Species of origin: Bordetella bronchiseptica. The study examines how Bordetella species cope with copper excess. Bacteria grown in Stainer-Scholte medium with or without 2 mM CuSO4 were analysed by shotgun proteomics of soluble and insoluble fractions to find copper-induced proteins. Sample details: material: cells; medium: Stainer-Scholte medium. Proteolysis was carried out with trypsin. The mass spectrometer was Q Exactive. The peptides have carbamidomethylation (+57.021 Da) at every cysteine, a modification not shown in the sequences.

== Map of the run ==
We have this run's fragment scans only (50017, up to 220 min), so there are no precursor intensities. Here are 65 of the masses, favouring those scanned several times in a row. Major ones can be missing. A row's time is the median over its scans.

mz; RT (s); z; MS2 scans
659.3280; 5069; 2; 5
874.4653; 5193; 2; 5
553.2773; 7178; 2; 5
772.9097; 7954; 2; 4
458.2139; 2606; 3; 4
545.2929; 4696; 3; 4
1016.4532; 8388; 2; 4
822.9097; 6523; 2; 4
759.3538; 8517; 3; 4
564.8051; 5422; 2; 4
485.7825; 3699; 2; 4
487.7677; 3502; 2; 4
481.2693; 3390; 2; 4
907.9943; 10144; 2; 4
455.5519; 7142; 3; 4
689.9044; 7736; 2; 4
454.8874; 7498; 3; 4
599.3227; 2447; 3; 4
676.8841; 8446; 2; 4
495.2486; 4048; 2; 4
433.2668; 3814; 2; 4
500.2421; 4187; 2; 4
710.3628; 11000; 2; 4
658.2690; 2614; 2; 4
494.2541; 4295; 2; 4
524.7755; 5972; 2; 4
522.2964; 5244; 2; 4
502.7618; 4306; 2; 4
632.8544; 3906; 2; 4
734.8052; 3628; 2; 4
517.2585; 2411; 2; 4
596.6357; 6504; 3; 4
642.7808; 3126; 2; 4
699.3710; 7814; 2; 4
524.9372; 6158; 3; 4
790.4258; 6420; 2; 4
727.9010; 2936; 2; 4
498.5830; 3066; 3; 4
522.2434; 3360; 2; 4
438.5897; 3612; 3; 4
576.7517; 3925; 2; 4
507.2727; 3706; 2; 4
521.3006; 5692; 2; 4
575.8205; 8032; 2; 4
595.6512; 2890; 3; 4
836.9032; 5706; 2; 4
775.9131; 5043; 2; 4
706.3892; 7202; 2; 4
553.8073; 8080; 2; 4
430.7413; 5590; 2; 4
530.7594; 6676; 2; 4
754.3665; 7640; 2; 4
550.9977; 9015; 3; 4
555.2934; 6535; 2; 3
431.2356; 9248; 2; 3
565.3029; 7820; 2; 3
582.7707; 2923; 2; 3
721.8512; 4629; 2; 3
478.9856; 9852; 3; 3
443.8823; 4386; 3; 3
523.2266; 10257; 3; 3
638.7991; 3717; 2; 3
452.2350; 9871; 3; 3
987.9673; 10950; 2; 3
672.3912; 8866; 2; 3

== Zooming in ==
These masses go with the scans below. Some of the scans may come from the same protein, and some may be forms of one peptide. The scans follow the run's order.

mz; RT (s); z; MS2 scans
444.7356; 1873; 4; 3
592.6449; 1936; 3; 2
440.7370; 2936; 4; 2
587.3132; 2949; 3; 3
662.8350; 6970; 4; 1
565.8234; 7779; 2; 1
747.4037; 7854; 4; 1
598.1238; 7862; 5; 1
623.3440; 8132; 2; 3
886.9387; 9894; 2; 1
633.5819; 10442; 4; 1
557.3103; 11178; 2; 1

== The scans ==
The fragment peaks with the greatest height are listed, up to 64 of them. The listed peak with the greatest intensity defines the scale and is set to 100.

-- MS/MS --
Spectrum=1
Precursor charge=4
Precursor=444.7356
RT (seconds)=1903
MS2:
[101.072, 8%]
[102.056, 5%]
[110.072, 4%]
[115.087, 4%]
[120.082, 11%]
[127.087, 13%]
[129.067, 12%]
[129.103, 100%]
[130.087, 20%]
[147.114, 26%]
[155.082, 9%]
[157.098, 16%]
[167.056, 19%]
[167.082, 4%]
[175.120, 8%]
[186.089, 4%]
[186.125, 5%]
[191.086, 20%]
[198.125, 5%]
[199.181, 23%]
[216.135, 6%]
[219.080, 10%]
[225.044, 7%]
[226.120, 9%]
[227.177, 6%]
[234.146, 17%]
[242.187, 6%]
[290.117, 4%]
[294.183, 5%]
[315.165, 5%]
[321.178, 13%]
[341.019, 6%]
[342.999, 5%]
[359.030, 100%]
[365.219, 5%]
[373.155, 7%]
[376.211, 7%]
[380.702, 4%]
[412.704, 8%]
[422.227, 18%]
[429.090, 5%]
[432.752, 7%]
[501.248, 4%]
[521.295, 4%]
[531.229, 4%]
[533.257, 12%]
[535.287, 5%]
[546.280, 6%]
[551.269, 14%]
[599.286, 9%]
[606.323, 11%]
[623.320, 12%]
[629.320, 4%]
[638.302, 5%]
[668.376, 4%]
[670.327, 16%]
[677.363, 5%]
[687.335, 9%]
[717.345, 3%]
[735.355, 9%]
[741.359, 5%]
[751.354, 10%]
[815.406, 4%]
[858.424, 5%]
Ions assigned: 147.114 is y1, 234.146 is y2, 321.178 is y3, 422.227 is y4, 551.269 is y5, 638.302 is y6, 735.355 is y7, 227.177 is b2, 521.295 is b10(2+), 129.103 is y1-H2O, 130.087 is y1-NH3, 216.135 is y2-H2O, 533.257 is y5-H2O, 717.345 is y7-H2O, 199.181 is a2, 226.120 is int. PGA, 315.165 is int. KGE, 373.155 is int. PGAM[Oxidation], 102.056 is imm(E)
Putative IDs: {"ILKGEKPGAM[Oxidation]PSETSSK": 0.99}

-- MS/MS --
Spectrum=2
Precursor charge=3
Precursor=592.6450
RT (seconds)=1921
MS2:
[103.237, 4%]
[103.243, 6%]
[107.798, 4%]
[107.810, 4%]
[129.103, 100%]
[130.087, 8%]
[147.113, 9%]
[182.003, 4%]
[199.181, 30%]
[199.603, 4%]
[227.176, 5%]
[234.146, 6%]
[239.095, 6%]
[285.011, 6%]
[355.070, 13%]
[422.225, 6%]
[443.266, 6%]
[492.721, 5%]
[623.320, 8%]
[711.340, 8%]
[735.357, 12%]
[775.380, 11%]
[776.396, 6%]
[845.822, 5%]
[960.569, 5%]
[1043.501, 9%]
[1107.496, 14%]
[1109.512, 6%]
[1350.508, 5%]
The same neutral mass as scan 1, in a different charge state and at about the same time. Shared peaks include that scan's b2, y1, y2, y4 and y7.
Ions assigned: 147.113 is y1, 234.146 is y2, 422.225 is y4, 735.357 is y7, 1107.496 is y11, 711.340 is y14(2+), 775.380 is y15(2+), 227.176 is b2, 129.103 is y1-H2O, 130.087 is y1-NH3, 1043.501 is y11-CH4SO, 199.181 is a2, 443.266 is int. KGEK
Putative IDs: {"ILKGEKPGAM[Oxidation]PSETSSK": 0.90}

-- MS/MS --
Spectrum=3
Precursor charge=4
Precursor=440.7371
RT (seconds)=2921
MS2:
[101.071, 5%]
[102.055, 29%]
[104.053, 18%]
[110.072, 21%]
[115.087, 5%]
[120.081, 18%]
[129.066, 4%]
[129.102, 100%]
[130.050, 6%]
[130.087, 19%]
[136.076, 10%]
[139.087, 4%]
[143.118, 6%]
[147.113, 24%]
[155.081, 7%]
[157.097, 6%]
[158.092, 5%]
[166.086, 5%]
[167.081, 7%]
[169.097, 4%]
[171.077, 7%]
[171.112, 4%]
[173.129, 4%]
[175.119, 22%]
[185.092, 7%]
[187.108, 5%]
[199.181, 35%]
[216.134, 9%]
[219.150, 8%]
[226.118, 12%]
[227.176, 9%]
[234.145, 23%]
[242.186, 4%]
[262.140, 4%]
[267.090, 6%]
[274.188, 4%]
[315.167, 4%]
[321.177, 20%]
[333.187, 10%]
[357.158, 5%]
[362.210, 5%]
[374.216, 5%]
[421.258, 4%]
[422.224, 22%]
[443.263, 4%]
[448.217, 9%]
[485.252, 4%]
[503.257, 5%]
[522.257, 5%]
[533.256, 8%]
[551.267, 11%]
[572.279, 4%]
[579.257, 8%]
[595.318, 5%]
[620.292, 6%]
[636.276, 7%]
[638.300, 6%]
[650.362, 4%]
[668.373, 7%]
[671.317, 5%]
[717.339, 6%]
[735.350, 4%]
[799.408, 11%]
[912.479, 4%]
Compared with scan 2, this peptide measures about 15.99 Da lighter. Recurring here: that scan's b2, y1, y2, y4 and y7.
Ions assigned: 147.113 is y1, 234.145 is y2, 321.177 is y3, 422.224 is y4, 551.267 is y5, 638.300 is y6, 735.350 is y7, 227.176 is b2, 129.102 is y1-H2O, 130.087 is y1-NH3, 216.134 is y2-H2O, 533.256 is y5-H2O, 620.292 is y6-H2O, 717.339 is y7-H2O, 199.181 is a2, 226.118 is int. PGA, 315.167 is int. KGE, 357.158 is int. PGAM, 443.263 is int. KGEK, 102.055 is imm(E), 104.053 is imm(M)
Putative IDs: {"ILKGEKPGAMPSETSSK": 0.99}

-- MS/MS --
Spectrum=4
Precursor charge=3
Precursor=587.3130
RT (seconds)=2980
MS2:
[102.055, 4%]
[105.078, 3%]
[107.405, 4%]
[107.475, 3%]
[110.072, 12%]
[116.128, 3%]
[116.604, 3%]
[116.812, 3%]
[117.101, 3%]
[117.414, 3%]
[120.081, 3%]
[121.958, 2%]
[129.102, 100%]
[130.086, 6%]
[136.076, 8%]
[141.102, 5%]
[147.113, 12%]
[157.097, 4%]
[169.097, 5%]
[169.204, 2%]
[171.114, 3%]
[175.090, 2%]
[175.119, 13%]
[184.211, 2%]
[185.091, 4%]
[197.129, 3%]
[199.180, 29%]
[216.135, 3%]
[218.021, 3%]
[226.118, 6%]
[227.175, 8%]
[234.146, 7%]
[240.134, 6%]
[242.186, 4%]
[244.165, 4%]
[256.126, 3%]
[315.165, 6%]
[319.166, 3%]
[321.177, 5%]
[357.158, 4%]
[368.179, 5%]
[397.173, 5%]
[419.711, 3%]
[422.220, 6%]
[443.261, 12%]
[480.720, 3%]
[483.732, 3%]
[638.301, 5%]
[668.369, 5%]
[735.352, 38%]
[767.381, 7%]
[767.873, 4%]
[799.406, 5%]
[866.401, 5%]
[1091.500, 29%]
Same neutral mass as scan 3, at another charge. The peaks in common include scan 3's b2, y1, y2, y3, y4, y6 and y7.
Ions assigned: 147.113 is y1, 234.146 is y2, 321.177 is y3, 422.220 is y4, 638.301 is y6, 735.352 is y7, 368.179 is y7(2+), 866.401 is y8, 1091.500 is y11, 767.381 is y15(2+), 227.175 is b2, 129.102 is y1-H2O, 130.086 is y1-NH3, 216.135 is y2-H2O, 199.180 is a2, 226.118 is int. PGA, 315.165 is int. KGE, 357.158 is int. PGAM, 443.261 is int. KGEK, 102.055 is imm(E)
Putative IDs: {"ILKGEKPGAMPSETSSK": 0.99}

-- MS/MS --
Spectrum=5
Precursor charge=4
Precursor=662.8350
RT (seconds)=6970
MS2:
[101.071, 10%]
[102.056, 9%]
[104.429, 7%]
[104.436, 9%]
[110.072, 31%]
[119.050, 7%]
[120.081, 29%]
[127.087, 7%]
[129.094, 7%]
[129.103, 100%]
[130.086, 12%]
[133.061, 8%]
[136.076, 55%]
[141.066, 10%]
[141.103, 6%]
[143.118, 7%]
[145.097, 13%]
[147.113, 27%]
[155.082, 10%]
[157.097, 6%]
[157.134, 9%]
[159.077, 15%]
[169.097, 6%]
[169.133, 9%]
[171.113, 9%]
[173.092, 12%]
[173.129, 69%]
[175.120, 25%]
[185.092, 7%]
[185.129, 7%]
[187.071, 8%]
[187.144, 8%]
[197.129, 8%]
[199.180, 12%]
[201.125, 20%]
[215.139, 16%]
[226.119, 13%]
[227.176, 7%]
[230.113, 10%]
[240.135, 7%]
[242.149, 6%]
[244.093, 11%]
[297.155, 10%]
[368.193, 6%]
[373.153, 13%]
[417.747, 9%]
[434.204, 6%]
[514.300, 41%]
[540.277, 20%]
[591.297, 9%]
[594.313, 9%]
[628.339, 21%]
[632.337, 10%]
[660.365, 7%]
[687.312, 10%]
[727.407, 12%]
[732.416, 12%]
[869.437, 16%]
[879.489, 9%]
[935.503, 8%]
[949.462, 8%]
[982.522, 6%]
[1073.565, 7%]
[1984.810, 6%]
Ions assigned: 147.113 is y1, 145.097 is y3(2+), 514.300 is y6, 628.339 is y7, 727.407 is y8, 187.071 is b2, 540.277 is b6, 687.312 is b7, 129.103 is y1-H2O, 130.086 is y1-NH3, 201.125 is y2-NH3, 297.155 is b3-H2O, 226.119 is b5-H2O(2+), 159.077 is a2, 368.193 is int. VNPG, 373.153 is int. PGAM[Oxidation], 102.056 is imm(E), 136.076 is imm(Y)
Putative IDs: {"GEKPGAM[Oxidation]PSETSSKLELYVNPGAAAK": 0.90}

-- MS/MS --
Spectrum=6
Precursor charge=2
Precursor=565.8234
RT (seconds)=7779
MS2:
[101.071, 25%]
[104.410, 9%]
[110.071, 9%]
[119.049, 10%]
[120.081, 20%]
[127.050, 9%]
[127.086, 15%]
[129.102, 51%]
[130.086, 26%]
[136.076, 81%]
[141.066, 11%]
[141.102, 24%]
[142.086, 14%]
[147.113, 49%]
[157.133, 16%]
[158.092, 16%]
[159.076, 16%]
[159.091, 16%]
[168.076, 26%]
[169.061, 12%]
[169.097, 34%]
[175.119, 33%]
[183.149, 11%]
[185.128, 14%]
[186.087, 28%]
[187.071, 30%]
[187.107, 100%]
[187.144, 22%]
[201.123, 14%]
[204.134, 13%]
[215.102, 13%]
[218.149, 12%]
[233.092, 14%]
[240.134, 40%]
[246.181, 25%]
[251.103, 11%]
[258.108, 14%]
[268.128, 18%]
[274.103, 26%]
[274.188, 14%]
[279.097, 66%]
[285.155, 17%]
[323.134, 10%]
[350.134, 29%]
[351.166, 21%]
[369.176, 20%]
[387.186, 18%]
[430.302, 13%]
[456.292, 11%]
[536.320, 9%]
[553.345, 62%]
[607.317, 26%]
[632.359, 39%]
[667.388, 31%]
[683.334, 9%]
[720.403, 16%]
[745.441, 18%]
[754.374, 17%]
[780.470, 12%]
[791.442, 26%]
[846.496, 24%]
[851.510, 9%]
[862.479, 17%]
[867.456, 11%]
Ions assigned: 147.113 is y1, 246.181 is y2, 430.302 is y4, 632.359 is y6, 745.441 is y7, 846.496 is y8, 186.087 is b2, 285.155 is b3, 129.102 is y1-H2O, 130.086 is y1-NH3, 168.076 is b2-H2O, 169.061 is b2-NH3, 268.128 is b3-NH3, 369.176 is b4-NH3, 683.334 is b7-H2O, 754.374 is b8-H2O, 867.456 is b9-H2O, 101.071 is a1, 158.092 is a2, 274.103 is int. SDA, 387.186 is int. LSDA
Putative IDs: {"QGVTLSDALVK": 0.99}
Probable co-eluting peptide: YDALNPPALR/2 at m/z 565.30, with 175.119 is y1, 279.097 is b2, 350.134 is b3, 456.292 is y4, 553.345 is y5, 667.388 is y6, 780.470 is y7, 851.510 is y8

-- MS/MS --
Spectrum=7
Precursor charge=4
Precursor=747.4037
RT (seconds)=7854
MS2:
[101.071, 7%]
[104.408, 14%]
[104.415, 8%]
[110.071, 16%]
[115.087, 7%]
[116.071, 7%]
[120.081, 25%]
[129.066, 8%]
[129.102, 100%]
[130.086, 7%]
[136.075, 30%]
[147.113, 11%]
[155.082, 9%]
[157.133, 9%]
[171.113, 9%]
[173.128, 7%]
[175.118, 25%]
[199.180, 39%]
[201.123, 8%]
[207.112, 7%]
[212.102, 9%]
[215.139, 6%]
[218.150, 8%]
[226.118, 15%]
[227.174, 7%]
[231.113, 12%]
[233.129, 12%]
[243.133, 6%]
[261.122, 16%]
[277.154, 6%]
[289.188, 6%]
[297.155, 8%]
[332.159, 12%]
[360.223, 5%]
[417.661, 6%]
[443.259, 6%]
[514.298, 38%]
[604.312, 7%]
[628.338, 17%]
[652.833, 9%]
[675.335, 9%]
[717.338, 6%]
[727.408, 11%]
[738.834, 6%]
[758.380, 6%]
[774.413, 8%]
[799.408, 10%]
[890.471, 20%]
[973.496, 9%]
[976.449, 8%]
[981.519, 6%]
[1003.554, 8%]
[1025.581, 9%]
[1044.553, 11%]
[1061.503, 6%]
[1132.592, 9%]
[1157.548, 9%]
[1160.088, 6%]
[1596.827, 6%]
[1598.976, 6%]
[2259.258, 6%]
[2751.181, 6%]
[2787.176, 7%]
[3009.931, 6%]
Compared with scan 4, this peptide measures about 1226.67 Da heavier. The peaks in common include scan 4's b2 and y1. Shifted by that mass, divided by the ion's charge: that scan's y7(2+) to 981.519 (y19(2+) here).
Ions assigned: 147.113 is y1, 218.150 is y2, 289.188 is y3, 360.223 is y4, 514.298 is y6, 628.338 is y7, 727.408 is y8, 890.471 is y9, 1003.554 is y10, 1132.592 is y11, 774.413 is y15(2+), 981.519 is y19(2+), 227.174 is b2, 1025.581 is b10, 129.102 is y1-H2O, 130.086 is y1-NH3, 201.123 is y2-NH3, 199.180 is a2, 226.118 is int. PGA, 297.155 is int. PGAA, 443.259 is int. KGEK, 136.075 is imm(Y)
Putative IDs: {"ILKGEKPGAMPSETSSKLELYVNPGAAAK": 0.90}

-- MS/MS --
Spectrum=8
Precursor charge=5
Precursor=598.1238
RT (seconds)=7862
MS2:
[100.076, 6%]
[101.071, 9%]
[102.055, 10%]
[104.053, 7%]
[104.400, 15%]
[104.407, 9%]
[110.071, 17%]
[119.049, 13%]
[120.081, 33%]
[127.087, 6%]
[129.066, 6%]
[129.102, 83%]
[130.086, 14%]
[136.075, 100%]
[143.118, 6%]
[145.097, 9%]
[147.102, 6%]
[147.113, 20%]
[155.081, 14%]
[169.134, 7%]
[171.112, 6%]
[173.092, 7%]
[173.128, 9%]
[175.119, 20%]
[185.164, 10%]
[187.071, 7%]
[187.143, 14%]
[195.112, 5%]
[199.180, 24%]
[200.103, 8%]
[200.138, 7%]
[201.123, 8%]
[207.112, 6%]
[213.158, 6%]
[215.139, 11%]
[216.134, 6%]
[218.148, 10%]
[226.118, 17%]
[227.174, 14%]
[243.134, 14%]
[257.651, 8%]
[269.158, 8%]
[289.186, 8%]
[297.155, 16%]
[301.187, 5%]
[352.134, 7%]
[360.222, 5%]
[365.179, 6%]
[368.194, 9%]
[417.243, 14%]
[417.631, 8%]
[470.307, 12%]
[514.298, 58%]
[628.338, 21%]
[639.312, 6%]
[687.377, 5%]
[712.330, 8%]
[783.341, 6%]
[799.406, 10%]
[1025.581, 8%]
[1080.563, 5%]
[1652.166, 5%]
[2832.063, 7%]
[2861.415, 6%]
Same neutral mass as scan 7, at another charge and at about the same time. Recurring here: that scan's b2, b10, y1, y2, y3, y4, y6 and y7.
Ions assigned: 147.113 is y1, 218.148 is y2, 289.186 is y3, 145.097 is y3(2+), 360.222 is y4, 417.243 is y5, 514.298 is y6, 257.651 is y6(2+), 628.338 is y7, 227.174 is b2, 1025.581 is b10, 129.102 is y1-H2O, 130.086 is y1-NH3, 200.138 is y2-H2O, 201.123 is y2-NH3, 169.134 is b3-H2O(2+), 199.180 is a2, 200.103 is int. GAA, 226.118 is int. PGA, 297.155 is int. PGAA, 368.194 is int. VNPG, 102.055 is imm(E), 104.053 is imm(M), 136.075 is imm(Y)
Putative IDs: {"ILKGEKPGAMPSETSSKLELYVNPGAAAK": 0.90}

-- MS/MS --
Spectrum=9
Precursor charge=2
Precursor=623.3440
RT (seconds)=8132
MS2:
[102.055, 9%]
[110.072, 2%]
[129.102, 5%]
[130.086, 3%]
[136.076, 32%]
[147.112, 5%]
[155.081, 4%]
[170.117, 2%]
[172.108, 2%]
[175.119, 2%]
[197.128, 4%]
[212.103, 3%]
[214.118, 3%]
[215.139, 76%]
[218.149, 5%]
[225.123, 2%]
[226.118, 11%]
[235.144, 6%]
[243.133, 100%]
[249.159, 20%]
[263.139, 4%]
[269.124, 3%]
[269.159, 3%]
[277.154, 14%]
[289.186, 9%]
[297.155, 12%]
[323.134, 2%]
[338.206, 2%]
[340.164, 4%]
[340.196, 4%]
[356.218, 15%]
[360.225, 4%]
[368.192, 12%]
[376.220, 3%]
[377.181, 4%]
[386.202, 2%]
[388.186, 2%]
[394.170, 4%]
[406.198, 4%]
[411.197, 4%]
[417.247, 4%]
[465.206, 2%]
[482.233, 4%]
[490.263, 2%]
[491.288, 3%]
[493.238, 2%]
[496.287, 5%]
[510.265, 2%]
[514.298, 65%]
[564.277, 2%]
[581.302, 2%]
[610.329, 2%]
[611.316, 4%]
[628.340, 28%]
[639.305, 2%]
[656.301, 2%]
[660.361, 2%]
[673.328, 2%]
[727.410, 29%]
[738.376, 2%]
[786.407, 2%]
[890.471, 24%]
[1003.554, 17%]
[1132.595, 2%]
Relative to scan 8, this peptide measures about 1740.91 Da lighter. Recurring here: that scan's y1, y2, y3, y4, y5, y6 and y7.
Ions assigned: 147.112 is y1, 218.149 is y2, 289.186 is y3, 360.225 is y4, 417.247 is y5, 514.298 is y6, 628.340 is y7, 727.410 is y8, 890.471 is y9, 1003.554 is y10, 1132.595 is y11, 243.133 is b2, 356.218 is b3, 129.102 is y1-H2O, 130.086 is y1-NH3, 611.316 is y7-NH3, 225.123 is b2-H2O, 338.206 is b3-H2O, 215.139 is a2, 155.081 is int. PG, 212.103 is int. NP, 214.118 is int. VN, 226.118 is int. PGA, 235.144 is int. YV-CO, 249.159 is int. LY-CO, 263.139 is int. YV, 269.124 is int. NPG, 277.154 is int. LY, 297.155 is int. PGAA, 340.164 is int. NPGA, 368.192 is int. VNPG, 376.220 is int. LYV, 377.181 is int. YVN, 388.186 is int. ELY-H2O, 406.198 is int. ELY, 490.263 is int. LYVN, 102.055 is imm(E), 136.076 is imm(Y)
Putative IDs: {"LELYVNPGAAAK": 0.99}

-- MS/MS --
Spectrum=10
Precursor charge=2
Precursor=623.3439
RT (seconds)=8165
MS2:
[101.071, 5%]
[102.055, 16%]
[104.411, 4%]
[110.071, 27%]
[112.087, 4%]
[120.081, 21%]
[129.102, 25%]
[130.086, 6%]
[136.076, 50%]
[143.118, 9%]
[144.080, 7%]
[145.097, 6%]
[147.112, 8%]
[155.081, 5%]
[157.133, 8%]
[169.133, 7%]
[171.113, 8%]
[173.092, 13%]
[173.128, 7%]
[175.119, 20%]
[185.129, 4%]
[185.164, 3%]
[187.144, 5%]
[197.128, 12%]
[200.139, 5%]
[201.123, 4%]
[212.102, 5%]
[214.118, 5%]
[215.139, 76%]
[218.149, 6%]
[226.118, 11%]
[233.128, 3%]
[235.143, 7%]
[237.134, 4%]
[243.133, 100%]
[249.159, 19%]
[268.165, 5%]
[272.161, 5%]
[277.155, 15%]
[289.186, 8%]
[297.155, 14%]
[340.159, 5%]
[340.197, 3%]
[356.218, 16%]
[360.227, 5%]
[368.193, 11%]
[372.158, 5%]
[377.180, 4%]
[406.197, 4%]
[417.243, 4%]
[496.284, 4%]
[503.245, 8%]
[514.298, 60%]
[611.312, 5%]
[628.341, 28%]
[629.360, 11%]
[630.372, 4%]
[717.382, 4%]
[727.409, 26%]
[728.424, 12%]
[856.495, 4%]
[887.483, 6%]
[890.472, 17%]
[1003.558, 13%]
The same precursor as scan 9. Shared peaks include scan 9's y3, y4, y5, y6, y7, y8, y9 and y10.
Ions assigned: 147.112 is y1, 218.149 is y2, 289.186 is y3, 360.227 is y4, 417.243 is y5, 514.298 is y6, 628.341 is y7, 727.409 is y8, 890.472 is y9, 1003.558 is y10, 243.133 is b2, 356.218 is b3, 129.102 is y1-H2O, 130.086 is y1-NH3, 200.139 is y2-H2O, 201.123 is y2-NH3, 272.161 is y3-NH3, 611.312 is y7-NH3, 215.139 is a2, 155.081 is int. PG, 212.102 is int. NP, 214.118 is int. VN, 226.118 is int. PGA, 249.159 is int. LY-CO, 277.155 is int. LY, 297.155 is int. PGAA, 340.159 is int. NPGA, 368.193 is int. VNPG, 377.180 is int. YVN, 406.197 is int. ELY, 102.055 is imm(E), 136.076 is imm(Y)
Putative IDs: {"LELYVNPGAAAK": 0.99}

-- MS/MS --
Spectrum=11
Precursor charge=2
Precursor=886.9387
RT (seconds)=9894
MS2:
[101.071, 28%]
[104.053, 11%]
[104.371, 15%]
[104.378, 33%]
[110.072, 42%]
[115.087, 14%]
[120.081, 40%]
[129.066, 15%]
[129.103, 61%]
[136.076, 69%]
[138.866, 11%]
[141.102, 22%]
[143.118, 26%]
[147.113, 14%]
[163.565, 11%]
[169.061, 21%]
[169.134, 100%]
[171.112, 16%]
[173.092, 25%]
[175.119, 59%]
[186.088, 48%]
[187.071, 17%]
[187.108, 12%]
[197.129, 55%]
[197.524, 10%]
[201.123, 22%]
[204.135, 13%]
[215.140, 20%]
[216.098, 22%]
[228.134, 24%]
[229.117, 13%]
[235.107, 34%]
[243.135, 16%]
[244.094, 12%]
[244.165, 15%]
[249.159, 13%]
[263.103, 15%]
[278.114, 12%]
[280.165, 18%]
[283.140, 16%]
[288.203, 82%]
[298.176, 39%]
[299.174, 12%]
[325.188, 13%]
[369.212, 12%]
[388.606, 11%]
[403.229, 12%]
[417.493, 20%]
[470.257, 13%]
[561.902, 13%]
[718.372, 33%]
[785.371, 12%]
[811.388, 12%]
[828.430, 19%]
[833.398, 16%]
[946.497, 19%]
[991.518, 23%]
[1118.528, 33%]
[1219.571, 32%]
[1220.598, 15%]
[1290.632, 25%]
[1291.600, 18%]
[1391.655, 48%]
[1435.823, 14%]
Ions assigned: none made
Putative IDs: none found

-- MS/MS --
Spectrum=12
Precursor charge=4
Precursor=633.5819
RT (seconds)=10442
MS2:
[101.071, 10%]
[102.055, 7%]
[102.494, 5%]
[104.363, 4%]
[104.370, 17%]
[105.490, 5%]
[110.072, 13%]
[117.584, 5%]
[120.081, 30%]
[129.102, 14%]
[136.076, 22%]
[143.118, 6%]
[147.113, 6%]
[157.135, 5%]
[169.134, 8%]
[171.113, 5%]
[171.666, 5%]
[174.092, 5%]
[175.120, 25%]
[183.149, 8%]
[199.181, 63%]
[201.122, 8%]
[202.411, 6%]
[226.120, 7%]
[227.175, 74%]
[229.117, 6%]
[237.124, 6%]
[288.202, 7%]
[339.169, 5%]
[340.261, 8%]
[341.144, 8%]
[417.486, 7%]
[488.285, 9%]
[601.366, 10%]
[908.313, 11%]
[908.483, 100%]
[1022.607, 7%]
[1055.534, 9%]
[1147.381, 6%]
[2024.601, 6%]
Ions assigned: none made
Putative IDs: unknown

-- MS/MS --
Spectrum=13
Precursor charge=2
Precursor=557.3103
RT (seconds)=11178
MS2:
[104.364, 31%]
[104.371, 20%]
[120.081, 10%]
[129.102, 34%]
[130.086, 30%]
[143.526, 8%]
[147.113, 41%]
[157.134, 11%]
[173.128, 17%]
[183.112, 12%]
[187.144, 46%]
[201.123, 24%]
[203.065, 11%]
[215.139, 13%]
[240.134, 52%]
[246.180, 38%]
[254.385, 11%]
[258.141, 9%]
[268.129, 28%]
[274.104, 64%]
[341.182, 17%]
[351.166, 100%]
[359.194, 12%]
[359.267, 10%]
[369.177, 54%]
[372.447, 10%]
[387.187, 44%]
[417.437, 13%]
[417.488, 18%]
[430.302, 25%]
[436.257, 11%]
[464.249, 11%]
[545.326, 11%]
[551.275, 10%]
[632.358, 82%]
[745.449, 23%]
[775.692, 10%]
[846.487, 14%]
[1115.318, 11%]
Compared with scan 6, this peptide measures about 17.03 Da lighter. Recurring here: scan 6's y1, y2, y4, y6, y7 and y8. Moved by the same mass: scan 6's b3 to 268.129.
Ions assigned: 147.113 is y1, 246.180 is y2, 359.267 is y3, 430.302 is y4, 545.326 is y5, 632.358 is y6, 745.449 is y7, 846.487 is y8, 268.129 is b3, 369.177 is b4, 129.102 is y1-H2O, 130.086 is y1-NH3, 351.166 is b4-H2O, 464.249 is b5-H2O, 551.275 is b6-H2O, 240.134 is a3, 341.182 is a4, 173.128 is int. VT-CO, 183.112 is int. VT-H2O, 187.144 is int. TL-CO, 201.123 is int. VT, 203.065 is int. SD, 215.139 is int. TL, 274.104 is int. SDA, 387.187 is int. LSDA
Putative IDs: {"[Gln->pyro-Glu]-QGVTLSDALVK": 0.99}

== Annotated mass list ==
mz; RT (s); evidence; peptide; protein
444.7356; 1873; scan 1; ILKGEKPGAM[Oxidation]PSETSSK; Oligopeptide ABC transporter, oligopeptide-binding protein (A0ABR4RC59)
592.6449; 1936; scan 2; ILKGEKPGAM[Oxidation]PSETSSK; Oligopeptide ABC transporter, oligopeptide-binding protein (A0ABR4RC59)
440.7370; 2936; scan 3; ILKGEKPGAMPSETSSK; Oligopeptide ABC transporter, oligopeptide-binding protein (A0ABR4RC59)
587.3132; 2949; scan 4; ILKGEKPGAMPSETSSK; Oligopeptide ABC transporter, oligopeptide-binding protein (A0ABR4RC59)
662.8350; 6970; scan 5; GEKPGAM[Oxidation]PSETSSKLELYVNPGAAAK; Oligopeptide ABC transporter, oligopeptide-binding protein (A0ABR4RC59)
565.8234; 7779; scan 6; QGVTLSDALVK; Oligopeptide ABC transporter, oligopeptide-binding protein (A0ABR4RC59)
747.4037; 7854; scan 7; ILKGEKPGAMPSETSSKLELYVNPGAAAK; Oligopeptide ABC transporter, oligopeptide-binding protein (A0ABR4RC59)
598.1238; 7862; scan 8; ILKGEKPGAMPSETSSKLELYVNPGAAAK; Oligopeptide ABC transporter, oligopeptide-binding protein (A0ABR4RC59)
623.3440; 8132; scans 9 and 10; LELYVNPGAAAK; Oligopeptide ABC transporter, oligopeptide-binding protein (A0ABR4RC59)
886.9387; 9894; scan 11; no label; -
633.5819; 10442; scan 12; no label; -
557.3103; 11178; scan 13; [Gln->pyro-Glu]-QGVTLSDALVK; Oligopeptide ABC transporter, oligopeptide-binding protein (A0ABR4RC59)

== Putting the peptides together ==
- Scans 1, 2, 3, 4, 5, 6, 7, 8, 9, 10 and 13: 5 peptides of Oligopeptide ABC transporter, oligopeptide-binding protein (L490_3203, A0ABR4RC59). These scans cover residues 278-317 of its 324 residues.